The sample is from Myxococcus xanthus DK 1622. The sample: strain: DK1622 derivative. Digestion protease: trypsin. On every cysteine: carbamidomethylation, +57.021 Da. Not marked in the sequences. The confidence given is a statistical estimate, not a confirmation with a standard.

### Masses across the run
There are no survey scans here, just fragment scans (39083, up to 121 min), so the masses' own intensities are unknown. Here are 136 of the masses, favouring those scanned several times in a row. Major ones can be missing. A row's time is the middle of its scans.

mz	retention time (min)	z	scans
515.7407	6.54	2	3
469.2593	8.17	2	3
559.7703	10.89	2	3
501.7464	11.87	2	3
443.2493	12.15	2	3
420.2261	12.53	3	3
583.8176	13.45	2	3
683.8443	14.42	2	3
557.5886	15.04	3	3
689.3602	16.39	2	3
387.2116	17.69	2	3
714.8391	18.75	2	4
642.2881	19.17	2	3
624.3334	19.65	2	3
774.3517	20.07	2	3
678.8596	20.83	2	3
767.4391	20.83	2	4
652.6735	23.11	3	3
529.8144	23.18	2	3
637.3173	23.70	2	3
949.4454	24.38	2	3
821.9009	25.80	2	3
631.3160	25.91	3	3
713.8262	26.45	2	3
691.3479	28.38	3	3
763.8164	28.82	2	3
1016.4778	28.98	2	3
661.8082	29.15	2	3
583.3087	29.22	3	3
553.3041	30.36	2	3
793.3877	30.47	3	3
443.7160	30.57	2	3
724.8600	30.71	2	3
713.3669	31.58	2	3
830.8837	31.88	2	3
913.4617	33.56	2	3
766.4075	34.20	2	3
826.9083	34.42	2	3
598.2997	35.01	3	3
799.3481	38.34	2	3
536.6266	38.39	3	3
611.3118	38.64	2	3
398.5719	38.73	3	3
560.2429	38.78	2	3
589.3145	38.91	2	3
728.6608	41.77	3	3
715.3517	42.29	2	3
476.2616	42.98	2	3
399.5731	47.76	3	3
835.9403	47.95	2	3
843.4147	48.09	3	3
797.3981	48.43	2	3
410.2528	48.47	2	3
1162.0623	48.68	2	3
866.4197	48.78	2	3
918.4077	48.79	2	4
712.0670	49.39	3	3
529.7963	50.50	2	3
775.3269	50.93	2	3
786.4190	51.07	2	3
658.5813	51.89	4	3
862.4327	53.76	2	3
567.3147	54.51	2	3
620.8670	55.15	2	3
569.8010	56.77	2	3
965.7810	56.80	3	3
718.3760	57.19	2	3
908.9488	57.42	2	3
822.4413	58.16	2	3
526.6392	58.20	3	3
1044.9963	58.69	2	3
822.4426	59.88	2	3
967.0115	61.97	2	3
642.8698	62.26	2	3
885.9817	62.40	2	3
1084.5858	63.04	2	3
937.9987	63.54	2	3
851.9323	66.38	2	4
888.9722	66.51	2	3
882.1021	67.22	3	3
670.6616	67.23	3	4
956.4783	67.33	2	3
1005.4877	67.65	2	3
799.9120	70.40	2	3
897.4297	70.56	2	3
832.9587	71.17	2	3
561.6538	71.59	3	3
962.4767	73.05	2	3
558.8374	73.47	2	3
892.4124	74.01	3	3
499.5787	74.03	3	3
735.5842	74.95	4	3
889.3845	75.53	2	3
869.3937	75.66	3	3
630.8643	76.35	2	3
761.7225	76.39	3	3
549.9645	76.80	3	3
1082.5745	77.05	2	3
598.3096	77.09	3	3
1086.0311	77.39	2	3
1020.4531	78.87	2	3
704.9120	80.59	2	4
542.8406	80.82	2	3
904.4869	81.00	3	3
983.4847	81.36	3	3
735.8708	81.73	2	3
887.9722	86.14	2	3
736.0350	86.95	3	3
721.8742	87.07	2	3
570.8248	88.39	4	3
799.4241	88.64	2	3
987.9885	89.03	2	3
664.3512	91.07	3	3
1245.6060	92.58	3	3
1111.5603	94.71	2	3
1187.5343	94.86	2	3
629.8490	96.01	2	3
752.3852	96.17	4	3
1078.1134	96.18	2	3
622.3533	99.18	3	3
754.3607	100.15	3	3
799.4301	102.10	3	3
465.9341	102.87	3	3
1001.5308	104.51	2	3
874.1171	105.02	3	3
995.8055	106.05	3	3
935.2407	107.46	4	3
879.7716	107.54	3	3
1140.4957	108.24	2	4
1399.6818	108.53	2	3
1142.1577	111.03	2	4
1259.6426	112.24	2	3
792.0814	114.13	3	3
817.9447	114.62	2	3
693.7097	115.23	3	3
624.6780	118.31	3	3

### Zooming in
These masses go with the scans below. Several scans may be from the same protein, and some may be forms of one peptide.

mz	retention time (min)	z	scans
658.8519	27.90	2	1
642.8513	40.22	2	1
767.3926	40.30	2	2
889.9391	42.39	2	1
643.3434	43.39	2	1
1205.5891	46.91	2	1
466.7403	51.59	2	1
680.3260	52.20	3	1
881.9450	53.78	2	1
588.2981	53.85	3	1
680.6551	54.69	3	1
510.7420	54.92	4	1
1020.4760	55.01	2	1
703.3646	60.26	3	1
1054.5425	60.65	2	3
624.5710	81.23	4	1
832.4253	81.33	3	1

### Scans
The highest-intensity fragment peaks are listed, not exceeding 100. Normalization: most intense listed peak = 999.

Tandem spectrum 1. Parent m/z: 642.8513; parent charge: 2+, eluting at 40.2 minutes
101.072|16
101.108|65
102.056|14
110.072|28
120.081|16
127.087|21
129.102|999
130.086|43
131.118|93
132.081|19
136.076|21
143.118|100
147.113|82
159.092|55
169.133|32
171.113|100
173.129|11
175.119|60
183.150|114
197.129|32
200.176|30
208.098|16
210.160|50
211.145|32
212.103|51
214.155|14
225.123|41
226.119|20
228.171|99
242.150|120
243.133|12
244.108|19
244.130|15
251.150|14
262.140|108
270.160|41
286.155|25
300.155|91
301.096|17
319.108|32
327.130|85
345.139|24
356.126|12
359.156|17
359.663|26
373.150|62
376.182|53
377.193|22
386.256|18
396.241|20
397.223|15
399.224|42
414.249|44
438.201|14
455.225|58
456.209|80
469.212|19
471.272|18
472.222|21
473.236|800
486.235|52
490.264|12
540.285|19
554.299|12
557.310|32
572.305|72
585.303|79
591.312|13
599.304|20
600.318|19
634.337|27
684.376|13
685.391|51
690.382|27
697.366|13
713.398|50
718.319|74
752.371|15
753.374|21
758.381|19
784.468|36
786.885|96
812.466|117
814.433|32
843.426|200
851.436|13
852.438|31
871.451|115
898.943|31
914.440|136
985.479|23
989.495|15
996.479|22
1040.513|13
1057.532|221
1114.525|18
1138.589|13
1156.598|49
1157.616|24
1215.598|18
Ions assigned: 147.11: y1; 262.14: y2; 376.18: y3; 473.24: y4; 572.31: y5; 685.39: y6; 814.43: y7; 871.45: y8; 1057.53: y9; 1156.60: y10; 228.17: b2; 414.25: b3; 471.27: b4; 600.32: b5; 713.40: b6; 812.47: b7; 1138.59: b10; 129.10: y1-H2O; 130.09: y1-NH3; 244.13: y2-H2O; 359.16: y3-NH3; 455.23: y4-H2O; 456.21: y4-NH3; 554.30: y5-H2O; 1040.51: y9-NH3; 210.16: b2-H2O; 211.15: b2-NH3; 396.24: b3-H2O; 397.22: b3-NH3; 101.11: a1; 200.18: a2; 386.26: a3; 784.47: a7; 634.34: precursor-NH3++; 169.13: int(VP-CO); 197.13: int(VP); 212.10: int(PN); 225.12: int(EL-H2O); 243.13: int(EL); 244.11: int(WG); 286.16: int(VW); 300.16: int(GEL); 327.13: int(PND); 373.15: int(WGE); 399.22: int(GELV); 472.22: int(VWGE); 486.24: int(WGEL); 102.06: imm. E; 159.09: imm. W
Ranking:
- KVWGELVPNDK, probability 99%

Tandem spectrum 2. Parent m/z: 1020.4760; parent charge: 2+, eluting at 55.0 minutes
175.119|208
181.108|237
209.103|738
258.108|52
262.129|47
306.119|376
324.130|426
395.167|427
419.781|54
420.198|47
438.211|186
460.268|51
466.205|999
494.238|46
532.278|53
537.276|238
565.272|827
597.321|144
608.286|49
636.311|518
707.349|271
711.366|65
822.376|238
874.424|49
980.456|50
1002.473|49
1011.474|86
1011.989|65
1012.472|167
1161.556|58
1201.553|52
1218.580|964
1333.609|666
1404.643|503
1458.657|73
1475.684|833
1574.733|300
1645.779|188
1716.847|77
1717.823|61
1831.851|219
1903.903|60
Ions assigned: 175.12: y1; 460.27: y3; 597.32: y4; 711.37: y5; 874.42: y6; 1161.56: y8; 1218.58: y9; 1333.61: y10; 1404.64: y11; 1475.68: y12; 1574.73: y13; 1645.78: y14; 1831.85: y16; 209.10: b2; 324.13: b3; 395.17: b4; 466.21: b5; 565.27: b6; 636.31: b7; 707.35: b8; 822.38: b9; 1201.55: y9-NH3; 1458.66: y12-NH3; 306.12: b3-H2O; 181.11: a2; 438.21: a5; 537.28: a6; 1011.47: precursor-H2O++; 258.11: int(ADA)
Ranking:
- HADAAVAAN[Deamidated]GTWYNHWVR, probability 99%

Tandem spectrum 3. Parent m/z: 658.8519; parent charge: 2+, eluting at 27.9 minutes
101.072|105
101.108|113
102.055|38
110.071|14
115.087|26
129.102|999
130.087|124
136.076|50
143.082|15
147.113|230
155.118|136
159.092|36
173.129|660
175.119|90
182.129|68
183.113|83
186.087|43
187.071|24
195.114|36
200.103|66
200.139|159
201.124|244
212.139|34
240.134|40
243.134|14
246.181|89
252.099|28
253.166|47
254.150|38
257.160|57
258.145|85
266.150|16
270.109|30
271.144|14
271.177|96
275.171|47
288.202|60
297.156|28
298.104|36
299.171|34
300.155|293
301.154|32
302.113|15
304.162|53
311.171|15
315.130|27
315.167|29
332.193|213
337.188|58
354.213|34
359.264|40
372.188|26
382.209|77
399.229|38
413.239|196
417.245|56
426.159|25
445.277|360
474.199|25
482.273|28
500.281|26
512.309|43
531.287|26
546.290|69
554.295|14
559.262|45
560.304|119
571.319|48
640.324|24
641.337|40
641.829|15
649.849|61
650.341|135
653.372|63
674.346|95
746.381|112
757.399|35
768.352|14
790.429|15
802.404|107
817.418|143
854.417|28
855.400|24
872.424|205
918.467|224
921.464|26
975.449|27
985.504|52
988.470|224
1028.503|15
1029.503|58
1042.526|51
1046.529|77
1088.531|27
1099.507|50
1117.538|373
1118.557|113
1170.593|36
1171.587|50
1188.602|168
Ions assigned: 147.11: y1; 275.17: y2; 332.19: y3; 445.28: y4; 560.30: y5; 746.38: y6; 817.42: y7; 918.47: y8; 1046.53: y9; 1188.60: y11; 200.14: b2; 271.18: b3; 500.28: b5; 571.32: b6; 757.40: b7; 872.42: b8; 985.50: b9; 1042.53: b10; 1170.59: b11; 129.10: y1-H2O; 130.09: y1-NH3; 257.16: y2-H2O; 258.15: y2-NH3; 315.17: y3-NH3; 1029.50: y9-NH3; 182.13: b2-H2O; 183.11: b2-NH3; 253.17: b3-H2O; 254.15: b3-NH3; 382.21: b4-NH3; 482.27: b5-H2O; 554.30: b6-NH3; 854.42: b8-H2O; 855.40: b8-NH3; 101.11: a1; 649.85: precursor-H2O++; 650.34: precursor-NH3++; 115.09: int(AA-CO); 143.08: int(AA); 186.09: int(GQ); 200.10: int(AQ); 299.17: int(LGQ); 302.11: int(WD); 372.19: int(AAQT); 474.20: int(TAWD); 101.07: imm. Q; 159.09: imm. W; 1171.59: b11 13C
Ranking:
- KAAQTAWDLGQK, probability 99%

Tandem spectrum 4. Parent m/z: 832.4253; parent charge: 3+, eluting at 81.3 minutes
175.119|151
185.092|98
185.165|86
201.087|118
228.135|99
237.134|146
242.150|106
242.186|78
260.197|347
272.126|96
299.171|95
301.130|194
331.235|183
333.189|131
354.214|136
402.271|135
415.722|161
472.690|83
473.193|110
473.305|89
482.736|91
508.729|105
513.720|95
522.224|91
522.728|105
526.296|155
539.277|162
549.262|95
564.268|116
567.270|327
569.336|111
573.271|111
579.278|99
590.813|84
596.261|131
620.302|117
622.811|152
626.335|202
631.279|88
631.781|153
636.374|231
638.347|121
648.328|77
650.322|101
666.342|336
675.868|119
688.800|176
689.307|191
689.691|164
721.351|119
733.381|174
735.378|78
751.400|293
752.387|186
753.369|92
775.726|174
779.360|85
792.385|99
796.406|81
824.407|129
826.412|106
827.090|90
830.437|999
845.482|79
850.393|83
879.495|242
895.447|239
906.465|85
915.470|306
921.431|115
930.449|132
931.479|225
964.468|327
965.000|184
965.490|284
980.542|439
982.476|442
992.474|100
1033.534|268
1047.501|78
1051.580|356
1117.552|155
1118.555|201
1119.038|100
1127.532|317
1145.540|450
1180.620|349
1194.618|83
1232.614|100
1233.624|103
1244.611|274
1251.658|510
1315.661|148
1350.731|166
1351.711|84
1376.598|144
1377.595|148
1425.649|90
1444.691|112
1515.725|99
Ions assigned: 260.20: y2; 331.24: y3; 402.27: y4; 473.31: y5; 636.37: y6; 751.40: y7; 879.50: y8; 980.54: y9; 1051.58: y10; 526.30: y10++; 1180.62: y11; 590.81: y11++; 1251.66: y12; 626.34: y12++; 1350.73: y13; 675.87: y13++; 915.47: y18++; 965.00: y19++; 1033.53: y20++; 775.73: y23+++; 242.15: b3; 299.17: b4; 567.27: b6; 666.34: b7; 753.37: b8; 824.41: b9; 895.45: b10; 982.48: b11; 1145.54: b12; 573.27: b12++; 1244.61: b13; 622.81: b13++; 1315.66: b14; 1444.69: b15; 1515.73: b16; 930.45: b19++; 1047.50: b21++; 1118.56: b23++; 242.19: y2-H2O; 733.38: y7-H2O; 906.47: y18-H2O++; 1119.04: y22-NH3++; 549.26: b6-H2O; 648.33: b7-H2O; 964.47: b11-H2O; 482.74: b11-H2O++; 1127.53: b12-H2O; 564.27: b12-H2O++; 539.28: a6; 638.35: a7; 1117.55: a12; 826.41: precursor-H2O+++; 201.09: int(AE); 237.13: int(HV); 272.13: int(AEA)
Ranking:
- GIAGMHVSAASYVAEATKDYAAALK, probability 99%

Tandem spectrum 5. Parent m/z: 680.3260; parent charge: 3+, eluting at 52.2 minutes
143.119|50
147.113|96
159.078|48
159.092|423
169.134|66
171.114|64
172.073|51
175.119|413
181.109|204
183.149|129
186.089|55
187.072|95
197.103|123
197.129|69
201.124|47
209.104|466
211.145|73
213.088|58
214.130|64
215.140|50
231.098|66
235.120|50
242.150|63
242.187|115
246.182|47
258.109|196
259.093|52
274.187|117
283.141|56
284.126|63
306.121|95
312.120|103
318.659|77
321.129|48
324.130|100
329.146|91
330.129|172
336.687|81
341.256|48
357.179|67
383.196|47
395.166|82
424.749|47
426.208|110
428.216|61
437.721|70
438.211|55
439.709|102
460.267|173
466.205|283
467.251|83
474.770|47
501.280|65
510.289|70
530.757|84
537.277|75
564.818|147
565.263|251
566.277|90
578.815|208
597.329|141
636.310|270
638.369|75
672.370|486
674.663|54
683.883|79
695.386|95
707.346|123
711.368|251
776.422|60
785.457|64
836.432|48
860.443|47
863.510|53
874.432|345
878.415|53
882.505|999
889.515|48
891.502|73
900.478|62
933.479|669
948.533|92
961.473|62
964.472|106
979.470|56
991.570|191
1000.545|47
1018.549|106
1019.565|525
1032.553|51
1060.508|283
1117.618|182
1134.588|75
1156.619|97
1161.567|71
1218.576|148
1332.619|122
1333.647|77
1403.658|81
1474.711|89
Relative to scan 2, this peptide measures about 0.98 Da lighter. Recurring here: that scan's b8, y1, y3, y4, y5, y6, y8 and y9. Shifted by that mass: that scan's y10 to 1332.62, y11 to 1403.66, y12 to 1474.71.
Ions assigned: 175.12: y1; 274.19: y2; 460.27: y3; 597.33: y4; 711.37: y5; 874.43: y6; 437.72: y6++; 1060.51: y7; 530.76: y7++; 1161.57: y8; 1218.58: y9; 1332.62: y10; 1403.66: y11; 1474.71: y12; 209.10: b2; 324.13: b3; 395.17: b4; 466.21: b5; 565.26: b6; 283.14: b6++; 636.31: b7; 318.66: b7++; 707.35: b8; 878.42: b10; 439.71: b10++; 979.47: b11; 306.12: b3-H2O; 181.11: a2; 438.21: a5; 537.28: a6; 242.15: int(AAV); 258.11: int(ADA); 329.15: int(ADAA); 357.18: int(DAAV); 159.09: imm. W
Ranking:
- HADAAVAANGTWYNHWVR, probability 99%

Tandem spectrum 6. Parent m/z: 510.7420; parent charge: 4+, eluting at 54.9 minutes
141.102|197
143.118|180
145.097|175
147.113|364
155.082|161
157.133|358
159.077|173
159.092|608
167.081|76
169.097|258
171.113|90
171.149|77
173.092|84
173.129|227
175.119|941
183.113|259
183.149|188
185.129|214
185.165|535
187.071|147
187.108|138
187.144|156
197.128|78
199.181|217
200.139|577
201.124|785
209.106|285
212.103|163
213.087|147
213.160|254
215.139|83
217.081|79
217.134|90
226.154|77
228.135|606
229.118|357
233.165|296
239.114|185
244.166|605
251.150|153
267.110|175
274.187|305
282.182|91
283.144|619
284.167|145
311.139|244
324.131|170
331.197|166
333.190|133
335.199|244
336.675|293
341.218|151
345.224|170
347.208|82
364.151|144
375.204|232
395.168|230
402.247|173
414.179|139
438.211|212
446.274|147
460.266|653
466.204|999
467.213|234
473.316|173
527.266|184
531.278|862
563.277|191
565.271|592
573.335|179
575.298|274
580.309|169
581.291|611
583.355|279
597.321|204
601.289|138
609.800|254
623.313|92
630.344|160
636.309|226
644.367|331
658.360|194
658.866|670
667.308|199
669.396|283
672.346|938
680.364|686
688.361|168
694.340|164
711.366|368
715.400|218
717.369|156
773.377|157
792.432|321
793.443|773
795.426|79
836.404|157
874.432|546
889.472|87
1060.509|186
Same neutral mass as scan 2, in a different charge state and at about the same time. Recurring here: that scan's b5, b6, b7, y1, y3, y4, y5 and y6.
Ions assigned: 175.12: y1; 274.19: y2; 460.27: y3; 597.32: y4; 711.37: y5; 874.43: y6; 1060.51: y7; 581.29: y8++; 609.80: y9++; 667.31: y10++; 209.11: b2; 324.13: b3; 395.17: b4; 466.20: b5; 565.27: b6; 283.14: b6++; 636.31: b7; 580.31: y4-NH3; 694.34: y5-NH3; 601.29: y9-NH3++; 438.21: a5; 159.09: imm. W
Ranking:
- HADAAVAAN[Deamidated]GTWYNHWVR, probability 90%

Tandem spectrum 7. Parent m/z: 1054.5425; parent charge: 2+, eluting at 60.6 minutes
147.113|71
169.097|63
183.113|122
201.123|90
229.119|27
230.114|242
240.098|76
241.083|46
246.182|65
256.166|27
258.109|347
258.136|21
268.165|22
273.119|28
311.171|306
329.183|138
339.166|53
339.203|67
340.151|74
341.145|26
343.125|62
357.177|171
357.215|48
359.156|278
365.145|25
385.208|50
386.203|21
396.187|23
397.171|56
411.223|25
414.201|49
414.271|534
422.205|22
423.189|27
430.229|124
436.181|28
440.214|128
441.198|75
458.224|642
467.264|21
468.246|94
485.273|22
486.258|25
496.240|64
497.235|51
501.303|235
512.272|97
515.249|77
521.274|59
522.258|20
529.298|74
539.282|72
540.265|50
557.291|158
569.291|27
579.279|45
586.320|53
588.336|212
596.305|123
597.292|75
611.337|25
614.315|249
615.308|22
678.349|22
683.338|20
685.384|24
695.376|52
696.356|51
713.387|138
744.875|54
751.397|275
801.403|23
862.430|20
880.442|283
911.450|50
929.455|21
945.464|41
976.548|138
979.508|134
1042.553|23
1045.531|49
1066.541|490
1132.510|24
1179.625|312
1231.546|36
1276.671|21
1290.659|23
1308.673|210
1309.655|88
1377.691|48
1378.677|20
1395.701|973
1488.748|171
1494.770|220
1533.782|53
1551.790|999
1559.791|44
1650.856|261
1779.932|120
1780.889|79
Ions assigned: 147.11: y1; 246.18: y2; 414.27: y4; 501.30: y5; 588.34: y6; 751.40: y7; 880.44: y8; 979.51: y9; 1066.54: y10; 1179.63: y11; 1308.67: y12; 1395.70: y13; 1494.77: y14; 1551.79: y15; 1650.86: y16; 201.12: b2; 329.18: b3; 458.22: b4; 557.29: b5; 614.32: b6; 713.39: b7; 929.46: b9; 862.43: y8-H2O; 1290.66: y12-H2O; 1377.69: y13-H2O; 1378.68: y13-NH3; 1533.78: y15-H2O; 183.11: b2-H2O; 311.17: b3-H2O; 440.21: b4-H2O; 441.20: b4-NH3; 539.28: b5-H2O; 540.27: b5-NH3; 596.31: b6-H2O; 597.29: b6-NH3; 695.38: b7-H2O; 696.36: b7-NH3; 911.45: b9-H2O; 430.23: a4; 529.30: a5; 586.32: a6; 685.38: a7; 1045.53: precursor-H2O++; 169.10: int(PA); 229.12: int(EV); 230.11: int(TQ); 240.10: int(QE-H2O); 256.17: int(VGV); 258.11: int(QE); 268.17: int(PAV); 339.17: int(QEV-H2O); 341.15: int(TQE-H2O); 357.18: int(QEV); 359.16: int(TQE); 385.21: int(EVGV); 414.20: int(QEVG)
Ranking:
- VTQEVGVSEISVEYSSPAVK, probability 99%

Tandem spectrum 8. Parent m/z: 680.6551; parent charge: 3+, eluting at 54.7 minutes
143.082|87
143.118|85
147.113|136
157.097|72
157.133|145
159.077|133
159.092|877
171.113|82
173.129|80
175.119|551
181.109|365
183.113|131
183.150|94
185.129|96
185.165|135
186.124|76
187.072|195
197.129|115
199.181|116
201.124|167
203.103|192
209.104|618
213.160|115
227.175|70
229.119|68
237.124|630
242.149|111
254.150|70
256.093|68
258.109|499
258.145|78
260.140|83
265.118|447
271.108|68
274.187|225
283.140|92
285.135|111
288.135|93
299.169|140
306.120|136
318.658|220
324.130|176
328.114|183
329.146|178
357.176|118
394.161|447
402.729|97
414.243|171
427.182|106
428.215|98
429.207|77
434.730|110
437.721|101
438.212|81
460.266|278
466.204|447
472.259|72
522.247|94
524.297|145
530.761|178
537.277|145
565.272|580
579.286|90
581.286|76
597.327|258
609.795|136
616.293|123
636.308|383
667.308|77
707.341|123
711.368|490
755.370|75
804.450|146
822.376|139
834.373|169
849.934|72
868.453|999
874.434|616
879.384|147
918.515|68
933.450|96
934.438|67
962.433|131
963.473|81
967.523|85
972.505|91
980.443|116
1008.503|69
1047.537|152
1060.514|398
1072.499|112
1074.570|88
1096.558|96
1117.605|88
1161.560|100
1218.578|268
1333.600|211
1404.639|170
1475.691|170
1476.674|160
Same neutral mass as scan 6, at another charge and at about the same time. The peaks in common include that scan's y3, y4, y5, y6, y7, y8++, y9++ and y10++.
Ions assigned: 175.12: y1; 274.19: y2; 460.27: y3; 597.33: y4; 299.17: y4++; 711.37: y5; 874.43: y6; 437.72: y6++; 1060.51: y7; 530.76: y7++; 1161.56: y8; 581.29: y8++; 1218.58: y9; 609.80: y9++; 1333.60: y10; 667.31: y10++; 1404.64: y11; 1475.69: y12; 209.10: b2; 324.13: b3; 466.20: b5; 565.27: b6; 283.14: b6++; 636.31: b7; 318.66: b7++; 707.34: b8; 822.38: b9; 879.38: b10; 980.44: b11; 429.21: y6-NH3++; 522.25: y7-NH3++; 306.12: b3-H2O; 962.43: b11-H2O; 181.11: a2; 438.21: a5; 537.28: a6; 143.08: int(AA); 143.12: int(AV-CO); 159.08: int(GT); 171.11: int(AV); 187.07: int(AD); 242.15: int(AAV); 258.11: int(ADA); 260.14: int(TW-CO); 288.14: int(TW); 329.15: int(ADAA); 357.18: int(DAAV); 159.09: imm. W
Ranking:
- HADAAVAAN[Deamidated]GTWYNHWVR, probability 99%

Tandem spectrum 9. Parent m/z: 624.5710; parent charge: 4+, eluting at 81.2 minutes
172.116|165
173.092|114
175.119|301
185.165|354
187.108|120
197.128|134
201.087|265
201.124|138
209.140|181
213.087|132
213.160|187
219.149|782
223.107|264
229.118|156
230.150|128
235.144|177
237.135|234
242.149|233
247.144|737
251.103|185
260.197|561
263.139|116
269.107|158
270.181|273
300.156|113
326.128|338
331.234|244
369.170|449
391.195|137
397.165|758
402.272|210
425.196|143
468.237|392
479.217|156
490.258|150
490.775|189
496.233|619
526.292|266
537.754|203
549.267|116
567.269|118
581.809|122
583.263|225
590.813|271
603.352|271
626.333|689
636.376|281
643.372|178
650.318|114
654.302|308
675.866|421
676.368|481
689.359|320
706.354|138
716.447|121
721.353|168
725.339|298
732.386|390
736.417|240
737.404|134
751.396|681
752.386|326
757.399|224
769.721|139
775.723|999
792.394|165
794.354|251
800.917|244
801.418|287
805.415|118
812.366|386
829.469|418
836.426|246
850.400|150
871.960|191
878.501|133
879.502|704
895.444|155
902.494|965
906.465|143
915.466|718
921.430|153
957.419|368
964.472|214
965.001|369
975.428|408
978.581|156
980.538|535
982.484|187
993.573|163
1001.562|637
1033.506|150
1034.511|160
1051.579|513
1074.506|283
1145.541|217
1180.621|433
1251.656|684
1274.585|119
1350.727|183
Same neutral mass as scan 4, at another charge and at about the same time. Shared peaks include scan 4's y11++, y12, y12++, y13, y13++, y18++, y19++ and y23+++.
Ions assigned: 260.20: y2; 331.23: y3; 402.27: y4; 636.38: y6; 751.40: y7; 879.50: y8; 980.54: y9; 490.78: y9++; 1051.58: y10; 526.29: y10++; 1180.62: y11; 590.81: y11++; 1251.66: y12; 626.33: y12++; 1350.73: y13; 675.87: y13++; 757.40: y14++; 800.92: y15++; 836.43: y16++; 871.96: y17++; 915.47: y18++; 965.00: y19++; 689.36: y20+++; 775.72: y23+++; 242.15: b3; 567.27: b6; 895.44: b10; 982.48: b11; 1145.54: b12; 581.81: y11-H2O++; 792.39: y15-NH3++; 906.47: y18-H2O++; 549.27: b6-H2O; 964.47: b11-H2O; 1074.51: b22-NH3++; 173.09: int(AT); 187.11: int(VS); 201.09: int(AE); 209.14: int(HV-CO); 223.11: int(SY-CO); 230.15: int(TK); 235.14: int(YV-CO); 237.14: int(HV); 251.10: int(SY); 263.14: int(YV); 269.11: int(MH); 300.16: int(VAE); 326.13: int(GMH); 397.17: int(AGMH); 425.20: int(GMHV); 676.37: y13++ 13C; 801.42: y15++ 13C
Ranking:
- GIAGMHVSAASYVAEATKDYAAALK, probability 99%

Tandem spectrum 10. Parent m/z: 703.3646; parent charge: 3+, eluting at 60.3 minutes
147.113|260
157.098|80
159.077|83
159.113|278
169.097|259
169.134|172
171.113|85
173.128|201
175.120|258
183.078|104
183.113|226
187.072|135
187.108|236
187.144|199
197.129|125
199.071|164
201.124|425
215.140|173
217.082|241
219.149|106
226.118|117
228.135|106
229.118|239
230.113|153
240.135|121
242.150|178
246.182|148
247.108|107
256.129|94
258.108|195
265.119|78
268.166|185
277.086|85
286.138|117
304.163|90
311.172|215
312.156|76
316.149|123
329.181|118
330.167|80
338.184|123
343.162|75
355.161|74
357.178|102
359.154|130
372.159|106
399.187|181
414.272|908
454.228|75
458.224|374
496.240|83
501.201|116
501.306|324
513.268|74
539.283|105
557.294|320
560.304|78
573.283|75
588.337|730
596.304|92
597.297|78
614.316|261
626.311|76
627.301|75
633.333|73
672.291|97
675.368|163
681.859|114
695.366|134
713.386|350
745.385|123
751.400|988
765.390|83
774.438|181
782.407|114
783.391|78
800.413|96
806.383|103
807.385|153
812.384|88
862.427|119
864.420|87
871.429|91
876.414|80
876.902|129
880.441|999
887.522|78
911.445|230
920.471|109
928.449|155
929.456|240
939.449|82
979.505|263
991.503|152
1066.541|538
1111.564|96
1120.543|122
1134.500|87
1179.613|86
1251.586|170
Same neutral mass as scan 7, in a different charge state and at about the same time. The peaks in common include that scan's y4, y5, y6, y7, y8, y9, y10 and y11.
Ions assigned: 147.11: y1; 246.18: y2; 159.11: y3++; 414.27: y4; 501.31: y5; 588.34: y6; 751.40: y7; 880.44: y8; 979.51: y9; 1066.54: y10; 1179.61: y11; 201.12: b2; 329.18: b3; 458.22: b4; 557.29: b5; 614.32: b6; 713.39: b7; 800.41: b8; 929.46: b9; 242.15: y5-H2O++; 862.43: y8-H2O; 183.11: b2-H2O; 311.17: b3-H2O; 312.16: b3-NH3; 539.28: b5-H2O; 596.30: b6-H2O; 695.37: b7-H2O; 782.41: b8-H2O; 783.39: b8-NH3; 911.45: b9-H2O; 1111.56: b11-H2O; 173.13: a2; 157.10: int(VG); 169.10: int(PA); 171.11: int(AV); 187.11: int(VS); 199.07: int(SE-H2O); 217.08: int(SE); 229.12: int(EV); 230.11: int(TQ); 256.13: int(SPA); 258.11: int(QE); 268.17: int(PAV); 286.14: int(EVG); 316.15: int(VSE); 330.17: int(SEI); 343.16: int(SSPA); 357.18: int(QEV); 359.15: int(TQE)
Ranking:
- VTQEVGVSEISVEYSSPAVK, probability 99%

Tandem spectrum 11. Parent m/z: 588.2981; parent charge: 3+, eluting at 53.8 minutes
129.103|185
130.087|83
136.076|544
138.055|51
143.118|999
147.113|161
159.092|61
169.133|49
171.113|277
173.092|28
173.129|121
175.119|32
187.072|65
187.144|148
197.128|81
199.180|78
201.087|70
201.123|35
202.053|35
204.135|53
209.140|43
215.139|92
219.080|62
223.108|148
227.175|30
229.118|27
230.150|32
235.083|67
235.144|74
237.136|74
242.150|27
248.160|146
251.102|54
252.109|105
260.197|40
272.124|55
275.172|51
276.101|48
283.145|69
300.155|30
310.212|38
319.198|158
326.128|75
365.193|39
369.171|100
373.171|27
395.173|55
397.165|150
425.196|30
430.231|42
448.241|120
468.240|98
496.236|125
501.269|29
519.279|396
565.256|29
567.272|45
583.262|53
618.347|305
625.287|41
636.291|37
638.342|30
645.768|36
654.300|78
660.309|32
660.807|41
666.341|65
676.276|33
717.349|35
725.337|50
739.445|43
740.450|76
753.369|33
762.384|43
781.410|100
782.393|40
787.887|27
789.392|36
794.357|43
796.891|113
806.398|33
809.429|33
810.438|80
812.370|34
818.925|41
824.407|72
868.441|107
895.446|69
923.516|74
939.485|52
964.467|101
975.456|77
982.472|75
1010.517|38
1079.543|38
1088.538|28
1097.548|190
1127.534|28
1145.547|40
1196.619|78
Relative to scan 4, the neutral mass is about 732.38 Da lighter. The peaks in common include scan 4's b3, b6, b7, b8, b9, b10, b11 and b12. Moved by the same mass: scan 4's y8 to 147.11 (y1 here), y9 to 248.16 (y2 here), y10 to 319.20 (y3 here), y11 to 448.24 (y4 here), y12 to 519.28 (y5 here).
Ions assigned: 147.11: y1; 248.16: y2; 319.20: y3; 448.24: y4; 519.28: y5; 618.35: y6; 781.41: y7; 868.44: y8; 939.49: y9; 1010.52: y10; 1097.55: y11; 1196.62: y12; 796.89: y16++; 171.11: b2; 242.15: b3; 567.27: b6; 666.34: b7; 753.37: b8; 824.41: b9; 895.45: b10; 982.47: b11; 1145.55: b12; 129.10: y1-H2O; 130.09: y1-NH3; 230.15: y2-H2O; 430.23: y4-H2O; 501.27: y5-H2O; 1079.54: y11-H2O; 787.89: y16-H2O++; 806.40: b9-H2O; 964.47: b11-H2O; 1127.53: b12-H2O; 143.12: a2; 638.34: a7; 173.09: int(AT); 201.09: int(AE); 209.14: int(HV-CO); 223.11: int(SY-CO); 237.14: int(HV); 251.10: int(SY); 272.12: int(AEA); 300.16: int(VAE); 326.13: int(GMH); 373.17: int(AEAT); 397.17: int(AGMH); 425.20: int(GMHV); 136.08: imm. Y
Ranking:
- GIAGMHVSAASYVAEATK, probability 99%

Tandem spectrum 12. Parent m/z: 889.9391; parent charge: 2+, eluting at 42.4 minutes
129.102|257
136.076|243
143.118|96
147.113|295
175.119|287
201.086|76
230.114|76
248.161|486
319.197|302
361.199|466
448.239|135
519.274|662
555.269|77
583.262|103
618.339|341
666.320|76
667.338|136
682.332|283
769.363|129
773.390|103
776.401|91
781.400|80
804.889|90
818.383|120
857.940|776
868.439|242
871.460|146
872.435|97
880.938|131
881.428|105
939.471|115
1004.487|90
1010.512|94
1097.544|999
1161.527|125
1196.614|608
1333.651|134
Against scan 11, this peptide measures about 15.99 Da heavier. The peaks in common include scan 11's y5, y6, y7, y8, y9, y10, y11 and y12. Moved by the same mass, divided by the ion's charge: scan 11's b6 to 583.26, b7 to 682.33, b8 to 769.36, b12 to 1161.53, y16++ to 804.89.
Ions assigned: 147.11: y1; 248.16: y2; 319.20: y3; 448.24: y4; 519.27: y5; 618.34: y6; 781.40: y7; 868.44: y8; 939.47: y9; 1010.51: y10; 1097.54: y11; 1196.61: y12; 1333.65: y13; 667.34: y13++; 804.89: y16++; 583.26: b6; 682.33: b7; 769.36: b8; 1161.53: b12; 666.32: b14++; 129.10: y1-H2O; 776.40: b9-CH4SO; 143.12: a2; 555.27: a6; 857.94: precursor-CH4SO++; 880.94: precursor-H2O++; 881.43: precursor-NH3++; 201.09: int(AE); 230.11: int(SAA); 136.08: imm. Y
Ranking:
- GIAGM[Oxidation]HVSAASYVAEATK, probability 99%

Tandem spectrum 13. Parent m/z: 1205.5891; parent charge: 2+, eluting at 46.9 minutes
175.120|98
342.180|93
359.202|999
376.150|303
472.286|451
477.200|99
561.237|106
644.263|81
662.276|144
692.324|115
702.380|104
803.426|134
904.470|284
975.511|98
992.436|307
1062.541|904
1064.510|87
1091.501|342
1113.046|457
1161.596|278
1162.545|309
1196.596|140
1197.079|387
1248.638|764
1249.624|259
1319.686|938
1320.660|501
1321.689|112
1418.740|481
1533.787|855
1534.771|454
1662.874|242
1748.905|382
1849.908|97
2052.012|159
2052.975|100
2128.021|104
Ions assigned: 175.12: y1; 359.20: y3; 472.29: y4; 702.38: y6; 803.43: y7; 904.47: y8; 975.51: y9; 1062.54: y10; 1161.60: y11; 1248.64: y12; 1319.69: y13; 1418.74: y14; 1533.79: y15; 1748.91: y17; 2128.02: y20; 1064.51: y20++; 1113.05: y21++; 561.24: b6; 662.28: b7; 992.44: b10; 1091.50: b11; 1162.55: b12; 2052.01: b21; 342.18: y3-NH3; 644.26: b7-H2O; 1196.60: precursor-H2O++; 1197.08: precursor-NH3++; 376.15: int(PYD); 477.20: int(PYDT); 692.32: int(PYDTSK)
Ranking:
- GGAPYDTSKDVASVSATTTEIPSR, probability 99%

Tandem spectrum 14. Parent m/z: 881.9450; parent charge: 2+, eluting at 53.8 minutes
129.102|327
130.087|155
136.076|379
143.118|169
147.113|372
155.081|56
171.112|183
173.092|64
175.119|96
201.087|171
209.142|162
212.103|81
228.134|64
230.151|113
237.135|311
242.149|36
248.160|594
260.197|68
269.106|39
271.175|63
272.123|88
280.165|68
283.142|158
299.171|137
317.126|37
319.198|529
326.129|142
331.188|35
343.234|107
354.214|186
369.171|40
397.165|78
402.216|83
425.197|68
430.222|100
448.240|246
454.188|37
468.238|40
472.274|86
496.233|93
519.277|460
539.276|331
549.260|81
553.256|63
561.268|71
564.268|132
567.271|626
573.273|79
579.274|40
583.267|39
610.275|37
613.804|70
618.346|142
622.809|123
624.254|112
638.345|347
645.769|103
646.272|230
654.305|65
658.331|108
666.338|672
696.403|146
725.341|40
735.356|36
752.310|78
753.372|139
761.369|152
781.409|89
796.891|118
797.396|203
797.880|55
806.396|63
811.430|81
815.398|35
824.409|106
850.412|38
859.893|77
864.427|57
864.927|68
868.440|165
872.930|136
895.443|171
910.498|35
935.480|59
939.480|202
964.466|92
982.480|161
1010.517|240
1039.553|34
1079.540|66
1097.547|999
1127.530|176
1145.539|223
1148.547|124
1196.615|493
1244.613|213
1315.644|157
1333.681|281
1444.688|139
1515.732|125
The same neutral mass as scan 11, at another charge and at about the same time. The peaks in common include scan 11's y6, y7, y8, y9, y10, y11, y12 and y16++.
Ions assigned: 147.11: y1; 248.16: y2; 319.20: y3; 448.24: y4; 519.28: y5; 618.35: y6; 781.41: y7; 868.44: y8; 939.48: y9; 1010.52: y10; 1097.55: y11; 1196.62: y12; 1333.68: y13; 761.37: y15++; 796.89: y16++; 171.11: b2; 242.15: b3; 299.17: b4; 567.27: b6; 666.34: b7; 753.37: b8; 824.41: b9; 895.44: b10; 982.48: b11; 1145.54: b12; 573.27: b12++; 1244.61: b13; 622.81: b13++; 1315.64: b14; 658.33: b14++; 1444.69: b15; 1515.73: b16; 129.10: y1-H2O; 130.09: y1-NH3; 230.15: y2-H2O; 1079.54: y11-H2O; 549.26: b6-H2O; 735.36: b8-H2O; 806.40: b9-H2O; 964.47: b11-H2O; 1127.53: b12-H2O; 564.27: b12-H2O++; 613.80: b13-H2O++; 143.12: a2; 271.18: a4; 539.28: a6; 638.35: a7; 872.93: precursor-H2O++; 155.08: int(AT-H2O); 173.09: int(AT); 201.09: int(AE); 237.14: int(HV); 269.11: int(MH); 272.12: int(AEA); 326.13: int(GMH); 397.17: int(AGMH); 425.20: int(GMHV); 136.08: imm. Y; 797.40: y16++ 13C
Ranking:
- GIAGMHVSAASYVAEATK, probability 99%

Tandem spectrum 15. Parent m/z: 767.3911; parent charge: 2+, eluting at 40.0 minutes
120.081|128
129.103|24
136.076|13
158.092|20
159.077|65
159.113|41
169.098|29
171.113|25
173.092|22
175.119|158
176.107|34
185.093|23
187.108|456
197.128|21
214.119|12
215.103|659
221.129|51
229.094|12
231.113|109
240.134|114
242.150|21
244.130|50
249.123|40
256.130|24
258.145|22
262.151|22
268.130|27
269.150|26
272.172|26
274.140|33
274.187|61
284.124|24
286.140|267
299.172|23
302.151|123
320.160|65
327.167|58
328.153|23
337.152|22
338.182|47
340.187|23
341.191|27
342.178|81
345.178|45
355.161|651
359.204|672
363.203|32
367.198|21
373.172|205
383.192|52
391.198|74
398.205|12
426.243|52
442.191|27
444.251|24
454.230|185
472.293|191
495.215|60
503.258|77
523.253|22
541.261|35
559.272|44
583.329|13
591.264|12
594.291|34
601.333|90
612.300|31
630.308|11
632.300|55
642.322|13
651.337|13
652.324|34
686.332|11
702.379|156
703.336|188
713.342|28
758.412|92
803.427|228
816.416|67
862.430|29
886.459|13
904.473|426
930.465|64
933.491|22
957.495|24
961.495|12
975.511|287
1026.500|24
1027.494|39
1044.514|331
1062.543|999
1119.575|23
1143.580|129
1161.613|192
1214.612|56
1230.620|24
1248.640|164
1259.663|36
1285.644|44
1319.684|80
Against scan 13, the neutral mass is about 876.40 Da lighter. Shared peaks include that scan's y6, y7, y8, y9, y10, y11, y12 and y13. Shifted by that mass: scan 13's b11 to 215.10 (b2 here).
Ions assigned: 175.12: y1; 262.15: y2; 359.20: y3; 472.29: y4; 601.33: y5; 702.38: y6; 803.43: y7; 904.47: y8; 975.51: y9; 1062.54: y10; 1161.61: y11; 1248.64: y12; 1319.68: y13; 215.10: b2; 286.14: b3; 373.17: b4; 559.27: b6; 630.31: b7; 158.09: y1-NH3; 341.19: y3-H2O; 342.18: y3-NH3; 886.46: y8-H2O; 957.50: y9-H2O; 651.34: y13-H2O++; 268.13: b3-H2O; 355.16: b4-H2O; 454.23: b5-H2O; 541.26: b6-H2O; 612.30: b7-H2O; 713.34: b8-H2O; 187.11: a2; 258.15: a3; 345.18: a4; 159.08: int(AS); 171.11: int(VA); 173.09: int(AT); 185.09: int(PS); 256.13: int(SVS-H2O); 274.14: int(SVS); 340.19: int(EIP)
Ranking:
- DVASVSATTTEIPSR, probability 99%

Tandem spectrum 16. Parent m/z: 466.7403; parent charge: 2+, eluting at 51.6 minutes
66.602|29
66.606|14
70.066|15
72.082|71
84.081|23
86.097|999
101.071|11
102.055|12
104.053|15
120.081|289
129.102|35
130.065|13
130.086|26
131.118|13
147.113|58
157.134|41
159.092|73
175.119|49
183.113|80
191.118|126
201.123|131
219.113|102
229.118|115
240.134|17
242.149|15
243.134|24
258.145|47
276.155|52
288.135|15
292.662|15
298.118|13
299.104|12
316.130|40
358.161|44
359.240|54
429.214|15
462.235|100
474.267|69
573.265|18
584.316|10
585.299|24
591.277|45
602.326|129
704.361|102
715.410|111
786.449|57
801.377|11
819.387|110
Ions assigned: 147.11: y1; 276.16: y2; 462.24: y3; 591.28: y4; 704.36: y5; 819.39: y6; 229.12: b2; 129.10: y1-H2O; 130.09: y1-NH3; 258.15: y2-H2O; 573.27: y4-H2O; 801.38: y6-H2O; 201.12: a2; 243.13: int(LE); 288.14: int(EW-CO); 298.12: int(EW-H2O); 316.13: int(EW); 358.16: int(DLE); 429.21: int(LEW); 84.08: imm. K-NH3; 86.10: imm. L/I; 102.06: imm. E; 159.09: imm. W
Ranking:
- LDLEWEK, probability 99%

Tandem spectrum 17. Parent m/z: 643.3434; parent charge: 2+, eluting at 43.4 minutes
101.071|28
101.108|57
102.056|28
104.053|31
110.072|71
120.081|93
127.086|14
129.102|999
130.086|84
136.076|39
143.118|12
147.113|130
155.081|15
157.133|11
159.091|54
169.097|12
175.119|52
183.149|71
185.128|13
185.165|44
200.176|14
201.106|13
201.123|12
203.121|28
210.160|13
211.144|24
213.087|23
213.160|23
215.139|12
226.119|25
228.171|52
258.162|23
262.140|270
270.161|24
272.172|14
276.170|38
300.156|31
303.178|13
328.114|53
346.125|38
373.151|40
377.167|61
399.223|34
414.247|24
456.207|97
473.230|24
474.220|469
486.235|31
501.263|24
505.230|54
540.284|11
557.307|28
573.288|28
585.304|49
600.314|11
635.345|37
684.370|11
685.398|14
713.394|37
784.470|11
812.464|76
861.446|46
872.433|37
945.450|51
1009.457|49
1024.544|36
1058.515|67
Relative to scan 1, this peptide measures about 0.98 Da heavier. Recurring here: scan 1's b2, b3, b5, b6, b7, y1 and y2. Shifted by that mass: that scan's y3 to 377.17, y4 to 474.22, y5 to 573.29, y8 to 872.43, y9 to 1058.52.
Ions assigned: 147.11: y1; 262.14: y2; 377.17: y3; 474.22: y4; 573.29: y5; 872.43: y8; 1058.52: y9; 228.17: b2; 414.25: b3; 600.31: b5; 713.39: b6; 812.46: b7; 1024.54: b9; 129.10: y1-H2O; 130.09: y1-NH3; 456.21: y4-H2O; 210.16: b2-H2O; 211.14: b2-NH3; 101.11: a1; 200.18: a2; 784.47: a7; 185.17: int(LV-CO); 213.09: int(PN[Deamidated]); 213.16: int(LV); 300.16: int(GEL); 328.11: int(PN[Deamidated]D); 373.15: int(WGE); 399.22: int(GELV); 486.24: int(WGEL); 102.06: imm. E; 159.09: imm. W
Ranking:
- KVWGELVPN[Deamidated]DK, probability 99%

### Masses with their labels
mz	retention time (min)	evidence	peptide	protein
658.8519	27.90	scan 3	KAAQTAWDLGQK	DUF2911 domain-containing protein (Q1CZ46)
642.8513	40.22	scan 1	KVWGELVPNDK	DUF2911 domain-containing protein (Q1CZ46)
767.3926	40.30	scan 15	DVASVSATTTEIPSR	DUF2911 domain-containing protein (Q1CZ46)
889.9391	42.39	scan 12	GIAGM[Oxidation]HVSAASYVAEATK	DUF2911 domain-containing protein (Q1CZ46)
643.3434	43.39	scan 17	KVWGELVPN[Deamidated]DK	DUF2911 domain-containing protein (Q1CZ46)
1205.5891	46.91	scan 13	GGAPYDTSKDVASVSATTTEIPSR	DUF2911 domain-containing protein (Q1CZ46)
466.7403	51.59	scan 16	LDLEWEK	DUF2911 domain-containing protein (Q1CZ46)
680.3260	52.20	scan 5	HADAAVAANGTWYNHWVR	DUF2911 domain-containing protein (Q1CZ46)
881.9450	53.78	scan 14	GIAGMHVSAASYVAEATK	DUF2911 domain-containing protein (Q1CZ46)
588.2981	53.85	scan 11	GIAGMHVSAASYVAEATK	DUF2911 domain-containing protein (Q1CZ46)
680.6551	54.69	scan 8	HADAAVAAN[Deamidated]GTWYNHWVR	DUF2911 domain-containing protein (Q1CZ46)
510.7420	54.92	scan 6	HADAAVAAN[Deamidated]GTWYNHWVR	DUF2911 domain-containing protein (Q1CZ46)
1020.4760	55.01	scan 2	HADAAVAAN[Deamidated]GTWYNHWVR	DUF2911 domain-containing protein (Q1CZ46)
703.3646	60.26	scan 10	VTQEVGVSEISVEYSSPAVK	DUF2911 domain-containing protein (Q1CZ46)
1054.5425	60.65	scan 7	VTQEVGVSEISVEYSSPAVK	DUF2911 domain-containing protein (Q1CZ46)
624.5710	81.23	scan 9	GIAGMHVSAASYVAEATKDYAAALK	DUF2911 domain-containing protein (Q1CZ46)
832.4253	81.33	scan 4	GIAGMHVSAASYVAEATKDYAAALK	DUF2911 domain-containing protein (Q1CZ46)

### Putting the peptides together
- Scans 1, 2, 3, 4, 5, 6, 7, 8, 9, 10, 11, 12, 13, 14, 15, 16 and 17: 9 peptides of DUF2911 domain-containing protein (MXAN_6196, Q1CZ46). These scans cover residues 39-58, 61-71, 125-148, 165-171, 196-238 and 253-264 of its 285 residues.